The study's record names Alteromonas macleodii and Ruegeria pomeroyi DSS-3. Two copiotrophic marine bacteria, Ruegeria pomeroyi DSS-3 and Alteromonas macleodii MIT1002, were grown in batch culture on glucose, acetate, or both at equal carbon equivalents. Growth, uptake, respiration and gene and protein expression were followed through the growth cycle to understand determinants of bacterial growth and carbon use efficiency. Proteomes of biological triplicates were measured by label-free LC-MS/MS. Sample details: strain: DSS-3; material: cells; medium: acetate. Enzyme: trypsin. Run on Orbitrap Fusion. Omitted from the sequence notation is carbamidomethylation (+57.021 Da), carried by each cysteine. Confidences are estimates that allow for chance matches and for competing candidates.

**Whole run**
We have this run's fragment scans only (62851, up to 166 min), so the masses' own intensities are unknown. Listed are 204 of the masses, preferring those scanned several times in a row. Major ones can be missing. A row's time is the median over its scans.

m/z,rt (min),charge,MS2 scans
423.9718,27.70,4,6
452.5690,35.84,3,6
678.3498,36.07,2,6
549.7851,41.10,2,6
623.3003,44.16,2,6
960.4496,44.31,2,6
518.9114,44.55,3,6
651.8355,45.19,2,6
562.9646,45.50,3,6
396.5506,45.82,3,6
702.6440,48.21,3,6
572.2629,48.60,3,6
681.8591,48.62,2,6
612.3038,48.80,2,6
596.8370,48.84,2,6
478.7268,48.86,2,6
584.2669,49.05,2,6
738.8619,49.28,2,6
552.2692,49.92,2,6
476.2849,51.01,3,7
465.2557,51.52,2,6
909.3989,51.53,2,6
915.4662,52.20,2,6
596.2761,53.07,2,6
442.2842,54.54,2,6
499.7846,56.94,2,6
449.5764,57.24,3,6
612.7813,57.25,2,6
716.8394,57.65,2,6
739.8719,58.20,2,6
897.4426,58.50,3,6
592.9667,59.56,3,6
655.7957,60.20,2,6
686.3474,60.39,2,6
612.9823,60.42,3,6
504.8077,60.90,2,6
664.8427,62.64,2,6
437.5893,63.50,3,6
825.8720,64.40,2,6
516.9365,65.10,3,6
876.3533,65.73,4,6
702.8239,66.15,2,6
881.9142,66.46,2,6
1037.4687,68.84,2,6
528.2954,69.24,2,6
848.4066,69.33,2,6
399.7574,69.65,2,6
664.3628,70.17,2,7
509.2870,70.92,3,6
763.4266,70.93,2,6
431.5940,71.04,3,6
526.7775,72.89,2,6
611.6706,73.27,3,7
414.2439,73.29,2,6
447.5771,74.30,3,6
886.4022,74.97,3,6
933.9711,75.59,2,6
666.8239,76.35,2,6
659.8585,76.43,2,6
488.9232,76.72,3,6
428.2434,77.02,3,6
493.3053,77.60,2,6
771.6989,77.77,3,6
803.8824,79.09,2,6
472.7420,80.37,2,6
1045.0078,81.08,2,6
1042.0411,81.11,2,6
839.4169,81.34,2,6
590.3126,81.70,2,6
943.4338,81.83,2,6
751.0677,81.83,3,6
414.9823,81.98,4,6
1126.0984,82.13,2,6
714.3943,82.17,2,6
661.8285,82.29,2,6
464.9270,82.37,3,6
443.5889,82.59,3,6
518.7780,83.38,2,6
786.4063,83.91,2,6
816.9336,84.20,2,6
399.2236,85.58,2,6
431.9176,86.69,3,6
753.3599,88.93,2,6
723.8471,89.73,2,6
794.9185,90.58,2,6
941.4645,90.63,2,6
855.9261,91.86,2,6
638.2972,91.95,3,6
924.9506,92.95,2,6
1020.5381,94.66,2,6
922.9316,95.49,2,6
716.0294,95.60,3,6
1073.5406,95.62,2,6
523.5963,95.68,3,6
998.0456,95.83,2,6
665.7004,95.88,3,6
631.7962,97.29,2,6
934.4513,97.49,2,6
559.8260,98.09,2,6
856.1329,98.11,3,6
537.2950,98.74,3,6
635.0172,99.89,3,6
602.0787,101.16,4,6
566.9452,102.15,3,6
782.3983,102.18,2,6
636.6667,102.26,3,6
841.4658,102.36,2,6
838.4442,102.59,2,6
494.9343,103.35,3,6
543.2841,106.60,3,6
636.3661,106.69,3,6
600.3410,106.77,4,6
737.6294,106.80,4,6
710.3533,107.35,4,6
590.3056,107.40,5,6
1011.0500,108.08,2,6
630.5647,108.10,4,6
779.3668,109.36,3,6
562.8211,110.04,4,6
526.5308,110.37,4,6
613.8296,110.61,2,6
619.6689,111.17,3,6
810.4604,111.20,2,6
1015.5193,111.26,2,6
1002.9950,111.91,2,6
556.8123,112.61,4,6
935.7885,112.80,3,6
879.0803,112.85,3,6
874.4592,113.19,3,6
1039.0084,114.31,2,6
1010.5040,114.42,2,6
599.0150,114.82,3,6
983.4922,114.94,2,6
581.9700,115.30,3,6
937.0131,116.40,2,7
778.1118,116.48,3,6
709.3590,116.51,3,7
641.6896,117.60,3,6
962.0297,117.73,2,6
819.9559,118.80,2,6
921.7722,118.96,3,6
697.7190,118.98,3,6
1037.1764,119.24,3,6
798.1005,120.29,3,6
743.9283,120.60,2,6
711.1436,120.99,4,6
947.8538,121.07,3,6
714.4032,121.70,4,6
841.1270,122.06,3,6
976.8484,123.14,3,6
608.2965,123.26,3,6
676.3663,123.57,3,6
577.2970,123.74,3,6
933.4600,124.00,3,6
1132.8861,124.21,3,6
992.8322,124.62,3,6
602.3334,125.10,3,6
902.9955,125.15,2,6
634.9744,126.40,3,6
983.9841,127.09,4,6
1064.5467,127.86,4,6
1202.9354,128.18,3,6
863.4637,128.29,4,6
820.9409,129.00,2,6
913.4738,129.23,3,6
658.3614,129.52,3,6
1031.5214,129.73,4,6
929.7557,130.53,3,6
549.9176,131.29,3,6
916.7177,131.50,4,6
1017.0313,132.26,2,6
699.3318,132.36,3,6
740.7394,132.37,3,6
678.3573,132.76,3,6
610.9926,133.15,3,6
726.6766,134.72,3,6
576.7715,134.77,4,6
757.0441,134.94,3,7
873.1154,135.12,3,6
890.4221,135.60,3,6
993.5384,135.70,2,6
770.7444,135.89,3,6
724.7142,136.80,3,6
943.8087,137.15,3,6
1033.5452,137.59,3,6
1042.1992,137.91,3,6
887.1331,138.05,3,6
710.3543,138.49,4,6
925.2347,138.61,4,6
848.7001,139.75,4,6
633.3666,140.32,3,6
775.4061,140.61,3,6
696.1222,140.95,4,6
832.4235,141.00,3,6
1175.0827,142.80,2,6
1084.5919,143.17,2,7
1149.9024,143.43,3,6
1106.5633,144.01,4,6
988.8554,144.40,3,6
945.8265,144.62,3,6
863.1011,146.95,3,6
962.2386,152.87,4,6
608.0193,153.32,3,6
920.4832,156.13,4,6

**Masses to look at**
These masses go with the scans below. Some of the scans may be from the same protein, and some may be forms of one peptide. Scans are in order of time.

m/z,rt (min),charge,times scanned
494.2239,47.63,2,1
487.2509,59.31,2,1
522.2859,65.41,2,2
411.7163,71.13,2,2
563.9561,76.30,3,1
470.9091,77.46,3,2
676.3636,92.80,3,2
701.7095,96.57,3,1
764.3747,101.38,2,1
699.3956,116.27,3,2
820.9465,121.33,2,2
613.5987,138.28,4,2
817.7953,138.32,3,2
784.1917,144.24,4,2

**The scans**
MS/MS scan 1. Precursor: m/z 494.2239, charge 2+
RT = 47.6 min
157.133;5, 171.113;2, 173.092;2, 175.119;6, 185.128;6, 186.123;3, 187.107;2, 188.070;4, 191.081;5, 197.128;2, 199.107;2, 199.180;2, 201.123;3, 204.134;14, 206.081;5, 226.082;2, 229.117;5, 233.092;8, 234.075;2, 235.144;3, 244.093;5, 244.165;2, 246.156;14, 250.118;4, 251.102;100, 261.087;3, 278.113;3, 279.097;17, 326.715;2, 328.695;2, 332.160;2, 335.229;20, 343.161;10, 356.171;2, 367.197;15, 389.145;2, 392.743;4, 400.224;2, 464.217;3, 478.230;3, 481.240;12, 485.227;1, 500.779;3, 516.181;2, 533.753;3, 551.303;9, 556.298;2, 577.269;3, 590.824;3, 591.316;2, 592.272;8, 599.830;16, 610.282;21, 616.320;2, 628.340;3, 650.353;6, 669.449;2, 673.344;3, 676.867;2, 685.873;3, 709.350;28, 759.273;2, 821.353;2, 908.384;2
Peptide call: DYVENYGK
ID confidence: 99%
From: Transglycosylase, Slt family (SPO3555, Q5LMK8)
Marked peaks: {"a2+": 251.102, "y6+": 709.350, "y5+": 610.282, "b2+": 279.097, "y3+": 367.197, "y2+": 204.134, "y4+": 481.240, "VEN internal": 343.161, "y5-H2O+": 592.272, "EN internal": 244.093, "VE internal": 229.117, "NY-CO internal": 250.118, "b2-H2O+": 261.087, "y4-NH3+": 464.217, "y2-H2O+": 186.123, "NY internal": 278.113, "VE-CO internal": 201.123, "EN-H2O internal": 226.082, "y2-NH3+": 187.107}

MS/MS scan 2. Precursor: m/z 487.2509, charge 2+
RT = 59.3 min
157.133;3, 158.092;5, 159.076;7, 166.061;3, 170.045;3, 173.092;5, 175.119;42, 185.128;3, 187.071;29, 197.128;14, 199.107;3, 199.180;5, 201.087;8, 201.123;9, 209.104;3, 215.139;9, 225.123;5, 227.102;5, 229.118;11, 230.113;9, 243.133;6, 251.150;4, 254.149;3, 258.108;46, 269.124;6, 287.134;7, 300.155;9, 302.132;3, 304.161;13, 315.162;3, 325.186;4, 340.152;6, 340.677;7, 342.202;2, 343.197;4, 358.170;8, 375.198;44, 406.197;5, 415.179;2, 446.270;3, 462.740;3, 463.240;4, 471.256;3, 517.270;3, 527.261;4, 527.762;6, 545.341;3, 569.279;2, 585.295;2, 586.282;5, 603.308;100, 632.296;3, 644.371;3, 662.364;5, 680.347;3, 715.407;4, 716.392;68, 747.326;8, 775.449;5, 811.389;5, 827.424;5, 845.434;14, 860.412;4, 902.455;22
Peptide call: AGELDLAER
ID confidence: 99%
From: Transglycosylase, Slt family (SPO3555, Q5LMK8)
Marked peaks: {"y5+": 603.308, "y6+": 716.392, "b3+": 258.108, "y3+": 375.198, "y1+": 175.119, "GE internal": 187.071, "y8+": 902.455, "y7+": 845.434, "y2+": 304.161, "LD internal": 229.118, "GEL internal": 300.155, "LD-CO internal": 201.123, "EL-CO internal": 215.139, "a3+": 230.113, "y3-NH3+": 358.170, "AE internal": 201.087, "GE-CO internal": 159.076, "y2-NH3+": 287.134, "EL internal": 243.133, "EL-H2O internal": 225.123, "y1-NH3+": 158.092, "AE-CO internal": 173.092, "y5-NH3+": 586.282, "y7-H2O+": 827.424, "LA internal": 185.128, "y4-NH3+": 471.256, "LA-CO internal": 157.133, "LDL internal": 342.202, "GELD internal": 415.179, "y5-H2O+": 585.295}

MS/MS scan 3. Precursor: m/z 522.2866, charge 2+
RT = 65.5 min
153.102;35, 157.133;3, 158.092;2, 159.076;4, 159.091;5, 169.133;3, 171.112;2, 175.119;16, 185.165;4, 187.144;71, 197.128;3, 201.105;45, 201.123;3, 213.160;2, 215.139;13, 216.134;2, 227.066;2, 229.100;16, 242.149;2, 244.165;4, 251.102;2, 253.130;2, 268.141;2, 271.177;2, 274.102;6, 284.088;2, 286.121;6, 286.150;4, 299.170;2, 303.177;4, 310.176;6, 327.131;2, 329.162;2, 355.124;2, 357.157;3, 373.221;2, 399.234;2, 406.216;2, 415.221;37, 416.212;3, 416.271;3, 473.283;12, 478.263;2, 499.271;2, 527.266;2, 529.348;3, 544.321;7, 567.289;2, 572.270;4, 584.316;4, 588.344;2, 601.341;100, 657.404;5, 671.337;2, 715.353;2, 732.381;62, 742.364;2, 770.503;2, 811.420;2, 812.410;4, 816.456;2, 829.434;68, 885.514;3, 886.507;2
Peptide call: TLPMGAGLQR
ID confidence: 99%
From: Transglycosylase, Slt family (SPO3555, Q5LMK8)
Marked peaks: {"y6+": 601.341, "a2+": 187.144, "y8+": 829.434, "y7+": 732.381, "PM-CO internal": 201.105, "y8++": 415.221, "PM internal": 229.100, "y1+": 175.119, "b2+": 215.139, "y4+": 473.283, "y5+": 544.321, "PMG internal": 286.121, "y2-NH3+": 286.150, "y8-NH3+": 812.410, "y6-NH3+": 584.316, "y2+": 303.177, "PMGA internal": 357.157, "b2-H2O+": 197.128, "y1-NH3+": 158.092, "GL internal": 171.112, "GLQ internal": 299.170, "LQ internal": 242.149, "y7-NH3+": 715.353, "PMGAGL internal": 527.266, "y3-NH3+": 399.234}
Probably mixed in: SADIQLIQR [z=2] - b2+ 159.076, b3+ 274.102, y4+ 529.348, y5+ 657.404, y7+ 885.514

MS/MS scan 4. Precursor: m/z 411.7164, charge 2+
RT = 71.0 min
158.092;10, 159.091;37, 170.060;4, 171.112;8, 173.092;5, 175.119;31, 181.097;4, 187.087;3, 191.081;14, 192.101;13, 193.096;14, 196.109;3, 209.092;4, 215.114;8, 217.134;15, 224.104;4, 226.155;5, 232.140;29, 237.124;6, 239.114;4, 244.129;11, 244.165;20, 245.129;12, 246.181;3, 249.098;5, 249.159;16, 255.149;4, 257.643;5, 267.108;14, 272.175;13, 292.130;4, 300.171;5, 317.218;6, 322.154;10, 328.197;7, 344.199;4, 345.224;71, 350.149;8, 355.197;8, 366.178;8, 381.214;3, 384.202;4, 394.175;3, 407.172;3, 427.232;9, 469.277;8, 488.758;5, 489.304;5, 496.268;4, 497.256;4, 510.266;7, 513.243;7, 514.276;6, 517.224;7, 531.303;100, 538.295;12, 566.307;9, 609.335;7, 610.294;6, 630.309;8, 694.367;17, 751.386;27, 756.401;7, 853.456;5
Peptide call: AGYWLGR
ID confidence: 99%
From: Transglycosylase, Slt family (SPO3555, Q5LMK8)
Marked peaks: {"y4+": 531.303, "y3+": 345.224, "imm W": 159.091, "y1+": 175.119, "y2+": 232.140, "y6+": 751.386, "y5+": 694.367, "WL-CO internal": 272.175, "YW-CO internal": 322.154, "y1-NH3+": 158.092, "y2-NH3+": 215.114, "LG internal": 171.112, "YW internal": 350.149, "y3-NH3+": 328.197, "y4-NH3+": 514.276, "y4-NH3++": 257.643, "WL internal": 300.171, "b3+": 292.130, "GYW internal": 407.172}
Probably mixed in: LYTPFVHEPK [z=3] - y2+ 244.165, y4+ 510.266, y5+ 609.335, y6+ 756.401, y7+ 853.456

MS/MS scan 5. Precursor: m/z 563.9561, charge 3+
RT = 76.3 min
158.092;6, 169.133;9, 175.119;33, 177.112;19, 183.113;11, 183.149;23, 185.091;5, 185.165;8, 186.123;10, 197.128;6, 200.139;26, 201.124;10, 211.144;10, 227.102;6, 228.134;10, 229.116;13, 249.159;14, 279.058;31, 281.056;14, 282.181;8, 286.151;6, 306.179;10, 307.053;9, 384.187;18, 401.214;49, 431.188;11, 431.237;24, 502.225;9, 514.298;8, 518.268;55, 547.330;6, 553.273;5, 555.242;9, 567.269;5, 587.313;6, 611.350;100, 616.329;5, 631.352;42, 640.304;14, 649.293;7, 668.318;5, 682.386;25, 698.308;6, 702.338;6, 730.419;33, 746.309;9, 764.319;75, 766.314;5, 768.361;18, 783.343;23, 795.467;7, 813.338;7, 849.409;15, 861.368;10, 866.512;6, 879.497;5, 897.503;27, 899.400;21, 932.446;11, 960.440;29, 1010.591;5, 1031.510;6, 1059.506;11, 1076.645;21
Peptide call: RESEFDPVVISGAGAR
ID confidence: 99%
From: Transglycosylase, Slt family (SPO3555, Q5LMK8)
Marked peaks: {"b6+": 764.319, "y6+": 518.268, "y7+": 631.352, "y8+": 730.419, "y1+": 175.119, "b8+": 960.440, "y5+": 431.237, "b9+": 1059.506, "b7++": 431.188, "a8+": 932.446, "b7+": 861.368, "b4+": 502.225, "b6-H2O+": 746.309, "b5+": 649.293, "b2+": 286.151, "y1-NH3+": 158.092, "a9+": 1031.510}
Probably mixed in: LDTTGKPIAIAPIPER [z=3] - b2+ 229.116, y3+ 401.214, y4+ 514.298, y5+ 611.350, b6+ 616.329, y6+ 682.386, y7+ 795.467, y8+ 866.512, b9+ 897.503, b10+ 1010.591, y10+ 1076.645

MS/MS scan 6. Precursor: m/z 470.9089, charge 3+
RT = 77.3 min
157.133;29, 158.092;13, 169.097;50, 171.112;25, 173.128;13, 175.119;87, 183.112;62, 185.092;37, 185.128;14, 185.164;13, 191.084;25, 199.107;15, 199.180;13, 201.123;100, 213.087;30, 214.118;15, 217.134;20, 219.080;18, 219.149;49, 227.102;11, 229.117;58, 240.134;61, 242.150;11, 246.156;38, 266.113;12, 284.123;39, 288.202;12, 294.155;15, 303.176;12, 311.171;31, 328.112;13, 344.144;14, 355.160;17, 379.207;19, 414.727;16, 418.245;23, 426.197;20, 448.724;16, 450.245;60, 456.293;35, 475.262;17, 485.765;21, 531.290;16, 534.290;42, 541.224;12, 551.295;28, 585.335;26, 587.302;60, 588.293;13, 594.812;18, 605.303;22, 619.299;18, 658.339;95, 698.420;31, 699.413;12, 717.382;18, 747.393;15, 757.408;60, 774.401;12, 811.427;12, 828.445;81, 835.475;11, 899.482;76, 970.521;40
Peptide call: LDDPAAAVAHFQR
ID confidence: 99%
From: Transglycosylase, Slt family (SPO3555, Q5LMK8)
Marked peaks: {"a2+": 201.123, "y5+": 658.339, "y1+": 175.119, "y7+": 828.445, "y8+": 899.482, "PAA internal": 240.134, "y3+": 450.245, "y6+": 757.408, "y4+": 587.302, "b2+": 229.117, "PA internal": 169.097, "y10++": 534.290, "y9+": 970.521, "DPA internal": 284.123, "DP-CO internal": 185.092, "PAAA internal": 311.171, "DP internal": 213.087, "AV internal": 171.112, "y9++": 485.765, "y6++": 379.207, "DPAA internal": 355.160, "y7++": 414.727, "y4++": 294.155, "AAA internal": 214.118, "b3+": 344.144, "DDP internal": 328.112, "y1-NH3+": 158.092, "y2+": 303.176, "AAV internal": 242.150}
Probably mixed in: FVTPEHLEPLAR [z=3] - y2+ 246.156, y4+ 456.293, y5+ 585.335, y6+ 698.420, y7+ 835.475

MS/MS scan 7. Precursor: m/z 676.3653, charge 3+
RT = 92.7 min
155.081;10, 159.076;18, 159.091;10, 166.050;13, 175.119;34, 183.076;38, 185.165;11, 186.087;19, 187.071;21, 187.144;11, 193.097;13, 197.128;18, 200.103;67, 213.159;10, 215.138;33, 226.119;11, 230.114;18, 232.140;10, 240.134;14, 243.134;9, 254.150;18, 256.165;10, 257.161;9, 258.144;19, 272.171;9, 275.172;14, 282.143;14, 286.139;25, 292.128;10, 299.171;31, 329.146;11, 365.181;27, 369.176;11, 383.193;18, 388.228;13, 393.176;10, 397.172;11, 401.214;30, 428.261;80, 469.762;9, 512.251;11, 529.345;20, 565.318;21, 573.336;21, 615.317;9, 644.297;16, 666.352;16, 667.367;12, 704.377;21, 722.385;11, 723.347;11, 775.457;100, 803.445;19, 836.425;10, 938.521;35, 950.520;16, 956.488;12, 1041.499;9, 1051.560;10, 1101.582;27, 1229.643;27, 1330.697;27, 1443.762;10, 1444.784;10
Peptide call: AQEGVVLTGAYYPLHPVGR
ID confidence: 90%
From: Transglycosylase, Slt family (SPO3555, Q5LMK8)
Marked peaks: {"y7+": 775.457, "y4+": 428.261, "b2+": 200.103, "b2-NH3+": 183.076, "y8+": 938.521, "y1+": 175.119, "LT internal": 215.138, "y11+": 1229.643, "y9+": 1101.582, "y12+": 1330.697, "EGV internal": 286.139, "y5+": 565.318, "EG internal": 187.071, "TG internal": 159.076, "PVG internal": 254.150, "PV internal": 197.128, "TGA internal": 230.114, "y7++": 388.228, "VL-CO internal": 185.165, "b3+": 329.146, "y13++": 722.385, "LT-CO internal": 187.144, "VL internal": 213.159, "y2+": 232.140, "GVV internal": 256.165, "GAY internal": 292.128, "y13+": 1443.762, "TGAY internal": 393.176, "y8++": 469.762, "y11++": 615.317}
Probably mixed in: QGLTFVMGAAVQK [z=2] - b2+ 186.087, y2+ 275.172, b3+ 299.171, y6+ 573.336, y7+ 704.377, y8+ 803.445, y10+ 1051.560

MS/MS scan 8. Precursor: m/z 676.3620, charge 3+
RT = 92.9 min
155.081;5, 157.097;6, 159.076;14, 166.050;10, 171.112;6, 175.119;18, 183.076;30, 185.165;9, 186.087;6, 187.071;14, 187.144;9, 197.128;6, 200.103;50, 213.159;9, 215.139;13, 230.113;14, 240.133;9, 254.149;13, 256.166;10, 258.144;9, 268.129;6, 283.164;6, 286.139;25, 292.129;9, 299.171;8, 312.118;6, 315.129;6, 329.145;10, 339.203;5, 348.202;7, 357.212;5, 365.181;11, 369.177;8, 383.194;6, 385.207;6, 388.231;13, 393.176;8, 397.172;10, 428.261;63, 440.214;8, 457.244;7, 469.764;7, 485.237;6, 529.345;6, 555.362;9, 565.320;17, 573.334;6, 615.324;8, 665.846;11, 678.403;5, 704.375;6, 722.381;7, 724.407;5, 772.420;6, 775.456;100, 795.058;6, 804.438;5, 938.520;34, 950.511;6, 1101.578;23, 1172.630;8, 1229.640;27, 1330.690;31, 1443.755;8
Same precursor as scan 7 and at about the same time. The peaks in common include that scan's y7+, y7++, y8+, y8++, y9+, y11+, y11++ and y12+.
Peptide call: AQEGVVLTGAYYPLHPVGR
ID confidence: 99%
From: Transglycosylase, Slt family (SPO3555, Q5LMK8)
Marked peaks: {"y7+": 775.456, "y4+": 428.261, "b2+": 200.103, "y8+": 938.520, "y12+": 1330.690, "b2-NH3+": 183.076, "y11+": 1229.640, "EGV internal": 286.139, "y9+": 1101.578, "y1+": 175.119, "y5+": 565.320, "TG internal": 159.076, "EG internal": 187.071, "TGA internal": 230.113, "y7++": 388.231, "PVG internal": 254.149, "LT internal": 215.139, "y12++": 665.846, "GVV internal": 256.166, "b3+": 329.145, "LT-CO internal": 187.144, "VL-CO internal": 185.165, "VL internal": 213.159, "GAY internal": 292.129, "TGAY internal": 393.176, "y10+": 1172.630, "y11++": 615.324, "y8++": 469.764, "PLH internal": 348.202, "QEG internal": 315.129, "b5+": 485.237, "PV internal": 197.128, "EGV-H2O internal": 268.129, "y5++": 283.164, "GV internal": 157.097, "EGVV internal": 385.207, "b3-NH3+": 312.118, "y6+": 678.403}
Probably mixed in: QGLTFVMGAAVQK [z=2] - b2+ 186.087, b3+ 299.171, y6+ 573.334, y7+ 704.375, y9+ 950.511

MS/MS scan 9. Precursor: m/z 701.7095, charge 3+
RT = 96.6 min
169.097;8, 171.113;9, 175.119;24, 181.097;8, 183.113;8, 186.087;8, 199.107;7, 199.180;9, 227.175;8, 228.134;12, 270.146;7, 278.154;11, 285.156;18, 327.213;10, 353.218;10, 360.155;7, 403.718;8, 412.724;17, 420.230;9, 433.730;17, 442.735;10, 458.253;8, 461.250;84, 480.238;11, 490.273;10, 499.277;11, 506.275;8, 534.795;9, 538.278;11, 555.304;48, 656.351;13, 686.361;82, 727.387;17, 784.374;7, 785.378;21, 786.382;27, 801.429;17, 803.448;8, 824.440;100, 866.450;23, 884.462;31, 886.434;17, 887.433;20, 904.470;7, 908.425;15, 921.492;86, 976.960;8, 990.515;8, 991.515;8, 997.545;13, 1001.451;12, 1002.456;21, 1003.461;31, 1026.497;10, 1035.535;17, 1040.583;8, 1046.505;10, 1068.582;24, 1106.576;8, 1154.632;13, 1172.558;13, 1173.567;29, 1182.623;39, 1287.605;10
Peptide call: IGRPFDPTLANPPATPPWR
ID confidence: 99%
From: Transglycosylase, Slt family (SPO3555, Q5LMK8)
Marked peaks: {"y7+": 824.440, "y8+": 921.492, "y8++": 461.250, "b6+": 686.361, "y4+": 555.304, "b11+": 1182.623, "b8+": 884.462, "y1+": 175.119, "b10+": 1068.582, "b8-H2O+": 866.450, "y7++": 412.724, "b8-H2O++": 433.730, "y9+": 1035.535, "y6+": 727.387, "y5+": 656.351, "b9+": 997.545, "a11+": 1154.632, "y4++": 278.154, "y4-NH3+": 538.278, "b9++": 499.277, "b8++": 442.735, "b9-H2O++": 490.273, "b3+": 327.213, "b10++": 534.795, "b2+": 171.113, "AN internal": 186.087, "y7-H2O++": 403.718, "a10+": 1040.583, "PA internal": 169.097, "y10+": 1106.576, "PT-H2O internal": 181.097, "y3+": 458.253, "PT internal": 199.107, "PFD internal": 360.155, "y8-NH3+": 904.470, "PAT internal": 270.146}

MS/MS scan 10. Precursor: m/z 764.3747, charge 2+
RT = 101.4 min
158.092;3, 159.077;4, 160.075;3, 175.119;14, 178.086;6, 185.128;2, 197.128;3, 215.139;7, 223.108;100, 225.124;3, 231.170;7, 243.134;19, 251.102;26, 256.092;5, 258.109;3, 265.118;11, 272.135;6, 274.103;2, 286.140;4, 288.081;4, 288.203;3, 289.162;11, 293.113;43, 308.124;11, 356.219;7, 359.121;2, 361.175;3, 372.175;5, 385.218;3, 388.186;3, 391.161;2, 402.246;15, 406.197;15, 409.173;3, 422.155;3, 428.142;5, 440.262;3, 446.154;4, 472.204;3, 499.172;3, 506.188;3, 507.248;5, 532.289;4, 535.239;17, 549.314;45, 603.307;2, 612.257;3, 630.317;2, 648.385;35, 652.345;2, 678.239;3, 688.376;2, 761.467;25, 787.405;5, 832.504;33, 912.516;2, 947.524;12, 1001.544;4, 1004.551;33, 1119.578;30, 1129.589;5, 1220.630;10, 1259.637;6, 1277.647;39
Peptide call: SYGTDGDALVFLNR
ID confidence: 99%
From: Transglycosylase, Slt family (SPO3555, Q5LMK8)
Marked peaks: {"a2+": 223.108, "y4+": 549.314, "y12+": 1277.647, "y5+": 648.385, "y7+": 832.504, "y9+": 1004.551, "y10+": 1119.578, "b2+": 251.102, "y6+": 761.467, "y3+": 402.246, "y1+": 175.119, "y8+": 947.524, "b3+": 308.124, "y2+": 289.162, "y11+": 1220.630, "y12-H2O+": 1259.637, "y2-NH3+": 272.135, "GTD-H2O internal": 256.092, "GT internal": 159.077, "DGD internal": 288.081, "y4-NH3+": 532.289, "b5-H2O+": 506.188, "y3-NH3+": 385.218, "b4+": 409.173, "b7-H2O+": 678.239, "y1-NH3+": 158.092, "GTD internal": 274.103, "b4-H2O+": 391.161, "DGDA internal": 359.121, "y12-H2O++": 630.317, "AL internal": 185.128}

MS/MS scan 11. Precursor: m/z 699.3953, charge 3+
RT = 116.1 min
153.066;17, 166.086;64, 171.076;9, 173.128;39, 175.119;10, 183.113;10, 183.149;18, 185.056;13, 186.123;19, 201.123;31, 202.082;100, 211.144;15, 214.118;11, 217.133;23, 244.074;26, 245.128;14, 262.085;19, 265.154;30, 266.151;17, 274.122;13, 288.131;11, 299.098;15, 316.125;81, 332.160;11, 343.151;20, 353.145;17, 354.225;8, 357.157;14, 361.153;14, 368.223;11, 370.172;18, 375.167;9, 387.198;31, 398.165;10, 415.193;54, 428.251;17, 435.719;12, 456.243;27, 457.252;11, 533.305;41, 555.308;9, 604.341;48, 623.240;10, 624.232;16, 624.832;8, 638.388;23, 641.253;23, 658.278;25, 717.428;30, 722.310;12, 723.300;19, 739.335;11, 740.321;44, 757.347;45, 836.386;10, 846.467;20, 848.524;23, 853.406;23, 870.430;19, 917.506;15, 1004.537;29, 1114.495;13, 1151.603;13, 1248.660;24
Peptide call: LGKEPLPLPFSAELAGSTLR
ID confidence: 99%
From: Transglycosylase, Slt family (SPO3555, Q5LMK8)
Marked peaks: {"y6+": 604.341, "y5+": 533.305, "y7+": 717.428, "y10+": 1004.537, "y12+": 1248.660, "b6+": 638.388, "b8+": 848.524, "y8+": 846.467, "y3-H2O++": 186.123, "b4+": 428.251, "y9+": 917.506, "y11+": 1151.603, "b7++": 368.223, "PFS internal": 332.160, "y1+": 175.119, "y12++": 624.832}

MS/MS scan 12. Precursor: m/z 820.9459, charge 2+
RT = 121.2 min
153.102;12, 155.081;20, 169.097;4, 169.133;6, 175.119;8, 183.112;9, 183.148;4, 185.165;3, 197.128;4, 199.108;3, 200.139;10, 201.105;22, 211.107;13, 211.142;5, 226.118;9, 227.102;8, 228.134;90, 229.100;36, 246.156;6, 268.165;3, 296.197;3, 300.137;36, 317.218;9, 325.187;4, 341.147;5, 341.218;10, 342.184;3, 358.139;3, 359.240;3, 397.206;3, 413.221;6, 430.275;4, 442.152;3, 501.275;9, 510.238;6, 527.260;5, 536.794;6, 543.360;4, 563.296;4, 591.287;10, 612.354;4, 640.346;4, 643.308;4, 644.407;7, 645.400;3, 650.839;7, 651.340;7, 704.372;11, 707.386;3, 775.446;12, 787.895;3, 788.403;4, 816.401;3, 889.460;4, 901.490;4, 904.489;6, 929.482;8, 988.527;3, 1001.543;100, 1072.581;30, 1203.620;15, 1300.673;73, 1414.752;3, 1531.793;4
Peptide call: LNLPMAPEMTLAIAR
ID confidence: 99%
From: Transglycosylase, Slt family (SPO3555, Q5LMK8)
Marked peaks: {"y9+": 1001.543, "b2+": 228.134, "y12+": 1300.673, "PM internal": 229.100, "PMA internal": 300.137, "y10+": 1072.581, "PM-CO internal": 201.105, "y11+": 1203.620, "b2-NH3+": 211.107, "y7+": 775.446, "a2+": 200.139, "b3+": 341.218, "y9++": 501.275, "PE internal": 227.102, "y1+": 175.119, "y6+": 644.407, "y12++ M+1": 651.340, "y12++": 650.839, "y8+": 904.489, "LPMA internal": 413.221, "y10++": 536.794, "y2+": 246.156, "LP internal": 211.142, "b6+": 640.346, "y4+": 430.275, "LP-CO internal": 183.148, "y5+": 543.360, "a6+": 612.354, "PEMTLA internal": 643.308, "NLP internal": 325.187, "AP internal": 169.097, "y13++": 707.386, "PE-CO internal": 199.108, "PEM internal": 358.139, "y3+": 359.240, "LPM internal": 342.184}
Probably mixed in: GPAPENLHIPVAEFVDENTIKLG [z=3] - b2+ 155.081, b3+ 226.118, y3+ 317.218, b8+ 816.401, y8+ 889.460, b9+ 929.482, y9+ 988.527, y14+ 1531.793

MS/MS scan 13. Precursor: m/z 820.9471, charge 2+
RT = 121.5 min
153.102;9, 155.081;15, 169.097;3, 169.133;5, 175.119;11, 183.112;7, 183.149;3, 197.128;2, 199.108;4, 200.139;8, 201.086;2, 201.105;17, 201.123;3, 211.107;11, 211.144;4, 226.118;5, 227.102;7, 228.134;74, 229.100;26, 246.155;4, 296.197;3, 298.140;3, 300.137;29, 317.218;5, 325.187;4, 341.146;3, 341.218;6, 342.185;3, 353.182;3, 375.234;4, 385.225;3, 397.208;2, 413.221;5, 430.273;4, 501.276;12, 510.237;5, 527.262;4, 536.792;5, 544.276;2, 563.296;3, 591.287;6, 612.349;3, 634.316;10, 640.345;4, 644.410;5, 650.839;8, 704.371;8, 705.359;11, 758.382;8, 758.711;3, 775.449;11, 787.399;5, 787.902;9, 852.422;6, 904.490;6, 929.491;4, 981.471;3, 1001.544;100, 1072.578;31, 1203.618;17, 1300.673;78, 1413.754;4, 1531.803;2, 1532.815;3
Same precursor as scan 12 and at about the same time. The peaks in common include scan 12's y8+, y9+, y9++, y10+, y10++, y11+, y12+ and y12++.
Peptide call: LNLPMAPEMTLAIAR
ID confidence: 99%
From: Transglycosylase, Slt family (SPO3555, Q5LMK8)
Marked peaks: {"y9+": 1001.544, "y12+": 1300.673, "b2+": 228.134, "y10+": 1072.578, "PMA internal": 300.137, "PM internal": 229.100, "y11+": 1203.618, "PM-CO internal": 201.105, "y9++": 501.276, "b2-NH3+": 211.107, "y7+": 775.449, "y1+": 175.119, "y12++": 650.839, "a2+": 200.139, "PE internal": 227.102, "b3+": 341.218, "y8+": 904.490, "y6+": 644.410, "LPMA internal": 413.221, "y10++": 536.792, "y4+": 430.273, "b6+": 640.345, "y2+": 246.155, "NLP internal": 325.187, "LP internal": 211.144, "y13+": 1413.754, "PE-CO internal": 199.108, "AP internal": 169.097, "LP-CO internal": 183.149, "LPM internal": 342.185, "a6+": 612.349, "APE internal": 298.140}

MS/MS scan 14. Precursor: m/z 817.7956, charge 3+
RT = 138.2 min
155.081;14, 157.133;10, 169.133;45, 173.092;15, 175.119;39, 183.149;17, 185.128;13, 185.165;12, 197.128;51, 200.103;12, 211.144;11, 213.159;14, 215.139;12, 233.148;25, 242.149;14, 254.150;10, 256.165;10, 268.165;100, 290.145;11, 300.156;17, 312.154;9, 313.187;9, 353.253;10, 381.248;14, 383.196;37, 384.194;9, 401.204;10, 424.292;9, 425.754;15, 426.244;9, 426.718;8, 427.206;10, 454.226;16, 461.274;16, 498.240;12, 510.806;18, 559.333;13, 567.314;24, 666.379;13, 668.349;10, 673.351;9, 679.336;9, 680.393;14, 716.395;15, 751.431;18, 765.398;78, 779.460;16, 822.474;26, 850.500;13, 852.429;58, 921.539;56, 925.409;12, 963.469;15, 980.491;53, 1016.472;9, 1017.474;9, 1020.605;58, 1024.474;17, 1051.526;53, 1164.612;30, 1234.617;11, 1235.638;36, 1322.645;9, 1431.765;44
Peptide call: VPGIDALIAAVPVALAQSPGLAHDR
ID confidence: 98%
From: Transglycosylase, Slt family (SPO3555, Q5LMK8)
Marked peaks: {"PGI internal": 268.165, "y7+": 765.398, "b11+": 1020.605, "y8+": 852.429, "b10+": 921.539, "y9+": 980.491, "y10+": 1051.526, "b2+": 197.128, "a2+": 169.133, "y14+": 1431.765, "y1+": 175.119, "y12+": 1235.638, "y11+": 1164.612, "PGIDAL internal": 567.314, "IDA internal": 300.156, "PGIDA internal": 454.226, "b8+": 779.460, "y9-NH3+": 963.469, "PG internal": 155.081, "AAV internal": 242.149, "PVAL internal": 381.248, "b9+": 850.500, "AL internal": 185.128, "b7+": 666.379, "AQ internal": 200.103, "y4+": 498.240, "y2+": 290.145, "b3+": 254.150, "y6+": 668.349, "IAA internal": 256.165, "y3+": 427.206, "AL-CO internal": 157.133, "LAQ internal": 313.187, "y8++": 426.718}
Probably mixed in: VLMLDEPTAGVSPIVMDELFDR [z=3] - b2+ 213.159, y5+ 679.336, y7+ 925.409, y8+ 1024.474, y10+ 1234.617

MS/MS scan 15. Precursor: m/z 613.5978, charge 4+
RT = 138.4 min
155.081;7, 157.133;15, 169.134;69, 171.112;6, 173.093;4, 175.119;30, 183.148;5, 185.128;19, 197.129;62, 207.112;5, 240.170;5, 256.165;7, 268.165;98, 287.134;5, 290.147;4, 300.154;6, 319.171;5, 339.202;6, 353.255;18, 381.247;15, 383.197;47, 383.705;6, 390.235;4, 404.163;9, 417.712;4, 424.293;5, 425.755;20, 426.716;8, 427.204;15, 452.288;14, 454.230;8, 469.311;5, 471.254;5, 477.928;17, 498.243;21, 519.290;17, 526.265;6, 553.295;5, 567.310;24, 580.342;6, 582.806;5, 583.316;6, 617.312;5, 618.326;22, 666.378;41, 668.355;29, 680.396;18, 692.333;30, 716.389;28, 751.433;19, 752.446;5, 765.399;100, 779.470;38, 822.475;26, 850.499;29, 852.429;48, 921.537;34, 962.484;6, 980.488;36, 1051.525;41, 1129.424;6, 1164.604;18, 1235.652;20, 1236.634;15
Same neutral mass as scan 14, at another charge and at about the same time. The peaks in common include that scan's y6+, y7+, y8+, y8++, y9+, y10+, y11+ and y12+.
Peptide call: VPGIDALIAAVPVALAQSPGLAHDR
ID confidence: 99%
From: Transglycosylase, Slt family (SPO3555, Q5LMK8)
Marked peaks: {"y7+": 765.399, "PGI internal": 268.165, "a2+": 169.134, "b2+": 197.129, "y8+": 852.429, "y7++": 383.197, "y10+": 1051.525, "b7+": 666.378, "b8+": 779.470, "y9+": 980.488, "b10+": 921.537, "y1+": 175.119, "b9+": 850.499, "y6+": 668.355, "y14++": 716.389, "PGIDAL internal": 567.310, "y12++": 618.326, "y4+": 498.243, "y12+": 1235.652, "AL internal": 185.128, "y11+": 1164.604, "y14+++": 477.928, "y3+": 427.204, "AL-CO internal": 157.133, "PVAL internal": 381.247, "PVALA internal": 452.288, "PGIDA internal": 454.230, "y8++": 426.716, "PG internal": 155.081, "IAA internal": 256.165, "AAVP internal": 339.202, "GI internal": 171.112, "PVALAQ internal": 580.342, "y9-H2O+": 962.484, "y10++": 526.265, "IDA internal": 300.154, "AQS internal": 287.134, "y11++": 582.806, "b6+": 553.295, "y2+": 290.147, "y8-H2O++": 417.712}

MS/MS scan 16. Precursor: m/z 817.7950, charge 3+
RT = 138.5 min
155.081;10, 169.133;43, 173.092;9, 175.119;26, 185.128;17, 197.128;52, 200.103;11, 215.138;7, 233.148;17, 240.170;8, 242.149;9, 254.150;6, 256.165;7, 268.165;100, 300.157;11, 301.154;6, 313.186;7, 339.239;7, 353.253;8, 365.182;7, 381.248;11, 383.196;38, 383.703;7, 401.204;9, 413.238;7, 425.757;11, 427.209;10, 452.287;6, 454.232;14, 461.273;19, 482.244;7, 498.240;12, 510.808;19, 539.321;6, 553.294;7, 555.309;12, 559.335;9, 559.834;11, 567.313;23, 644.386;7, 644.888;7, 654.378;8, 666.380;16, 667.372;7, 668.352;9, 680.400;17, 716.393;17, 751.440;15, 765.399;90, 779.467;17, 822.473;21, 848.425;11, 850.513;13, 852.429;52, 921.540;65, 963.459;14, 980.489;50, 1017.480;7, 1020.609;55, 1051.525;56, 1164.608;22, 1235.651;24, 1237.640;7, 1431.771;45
The same neutral mass as scan 15, in a different charge state and at about the same time. Shared peaks include scan 15's y6+, y7+, y8+, y9+, y10+, y11+, y12+ and y14++.
Peptide call: VPGIDALIAAVPVALAQSPGLAHDR
ID confidence: 95%
From: Transglycosylase, Slt family (SPO3555, Q5LMK8)
Marked peaks: {"PGI internal": 268.165, "y7+": 765.399, "b10+": 921.540, "y10+": 1051.525, "b11+": 1020.609, "y8+": 852.429, "b2+": 197.128, "y9+": 980.489, "y14+": 1431.771, "a2+": 169.133, "y1+": 175.119, "y12+": 1235.651, "PGIDAL internal": 567.313, "y11+": 1164.608, "b8+": 779.467, "y14++": 716.393, "AL internal": 185.128, "b7+": 666.380, "y9-NH3+": 963.459, "PGIDA internal": 454.232, "b9+": 850.513, "y4+": 498.240, "PVAL internal": 381.248, "IDA internal": 300.157, "AQ internal": 200.103, "PG internal": 155.081, "y3+": 427.209, "y6+": 668.352, "AAV internal": 242.149, "IAA internal": 256.165, "IDAL internal": 413.238, "LAQ internal": 313.186, "b6+": 553.294, "b3+": 254.150, "PVALA internal": 452.287}

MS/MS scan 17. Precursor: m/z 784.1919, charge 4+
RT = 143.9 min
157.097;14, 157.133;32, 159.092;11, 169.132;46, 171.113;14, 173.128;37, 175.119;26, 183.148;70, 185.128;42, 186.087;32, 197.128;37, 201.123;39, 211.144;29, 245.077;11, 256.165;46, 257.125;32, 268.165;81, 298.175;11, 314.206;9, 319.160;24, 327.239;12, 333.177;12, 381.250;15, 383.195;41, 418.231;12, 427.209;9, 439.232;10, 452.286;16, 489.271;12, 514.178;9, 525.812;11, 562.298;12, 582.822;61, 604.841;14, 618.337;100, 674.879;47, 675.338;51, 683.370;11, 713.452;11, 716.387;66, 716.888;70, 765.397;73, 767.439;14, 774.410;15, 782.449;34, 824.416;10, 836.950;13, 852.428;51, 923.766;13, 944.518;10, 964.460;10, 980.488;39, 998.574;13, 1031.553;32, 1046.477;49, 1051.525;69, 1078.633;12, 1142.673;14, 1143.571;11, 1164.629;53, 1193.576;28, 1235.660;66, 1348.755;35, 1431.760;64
Compared with scan 14, this peptide measures about 682.37 Da heavier. Shared peaks include scan 14's y1+, y3+, y7+, y8+, y9+, y10+ and y14+. Shifted by that mass: that scan's b7+ to 1348.755 (b13+ here).
Peptide call: IGLQDRVPGIDALIAAVPVALAQSPGLAHDR
ID confidence: 90%
From: Transglycosylase, Slt family (SPO3555, Q5LMK8)
Marked peaks: {"b12++": 618.337, "PGI internal": 268.165, "y7+": 765.397, "y14++ M+1": 716.888, "y10+": 1051.525, "b12+": 1235.660, "y14++": 716.387, "y14+": 1431.760, "b11++": 582.822, "b11+": 1164.629, "y8+": 852.428, "b13++": 674.879, "IAA internal": 256.165, "VP-CO internal": 169.132, "AL internal": 185.128, "y9+": 980.488, "VP internal": 197.128, "b13+": 1348.755, "b7+": 782.449, "AL-CO internal": 157.133, "y1+": 175.119, "PVALA internal": 452.286, "PVAL internal": 381.250, "b2+": 171.113, "y17++": 836.950, "y3+": 427.209}

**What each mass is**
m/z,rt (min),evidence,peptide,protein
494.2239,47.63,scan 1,DYVENYGK,"Transglycosylase, Slt family (Q5LMK8)"
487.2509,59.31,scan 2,AGELDLAER,"Transglycosylase, Slt family (Q5LMK8)"
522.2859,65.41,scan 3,TLPMGAGLQR,"Transglycosylase, Slt family (Q5LMK8)"
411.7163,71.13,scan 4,AGYWLGR,"Transglycosylase, Slt family (Q5LMK8)"
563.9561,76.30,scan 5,RESEFDPVVISGAGAR,"Transglycosylase, Slt family (Q5LMK8)"
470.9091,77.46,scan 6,LDDPAAAVAHFQR,"Transglycosylase, Slt family (Q5LMK8)"
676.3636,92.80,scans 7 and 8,AQEGVVLTGAYYPLHPVGR,"Transglycosylase, Slt family (Q5LMK8)"
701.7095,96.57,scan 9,IGRPFDPTLANPPATPPWR,"Transglycosylase, Slt family (Q5LMK8)"
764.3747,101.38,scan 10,SYGTDGDALVFLNR,"Transglycosylase, Slt family (Q5LMK8)"
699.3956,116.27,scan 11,LGKEPLPLPFSAELAGSTLR,"Transglycosylase, Slt family (Q5LMK8)"
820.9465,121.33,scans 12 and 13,LNLPMAPEMTLAIAR,"Transglycosylase, Slt family (Q5LMK8)"
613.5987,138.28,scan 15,VPGIDALIAAVPVALAQSPGLAHDR,"Transglycosylase, Slt family (Q5LMK8)"
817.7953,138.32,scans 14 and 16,VPGIDALIAAVPVALAQSPGLAHDR,"Transglycosylase, Slt family (Q5LMK8)"
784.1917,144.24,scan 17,IGLQDRVPGIDALIAAVPVALAQSPGLAHDR,"Transglycosylase, Slt family (Q5LMK8)"

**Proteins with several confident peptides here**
- Scans 1, 2, 3, 4, 5, 6, 7, 8, 9, 10, 11, 12, 13, 14, 15, 16 and 17: 13 peptides of Transglycosylase, Slt family (SPO3555, Q5LMK8). These scans cover residues 76-89, 156-173, 214-244, 329-341, 355-361, 395-413, 432-440, 478-527 and 642-661 of its 668 residues.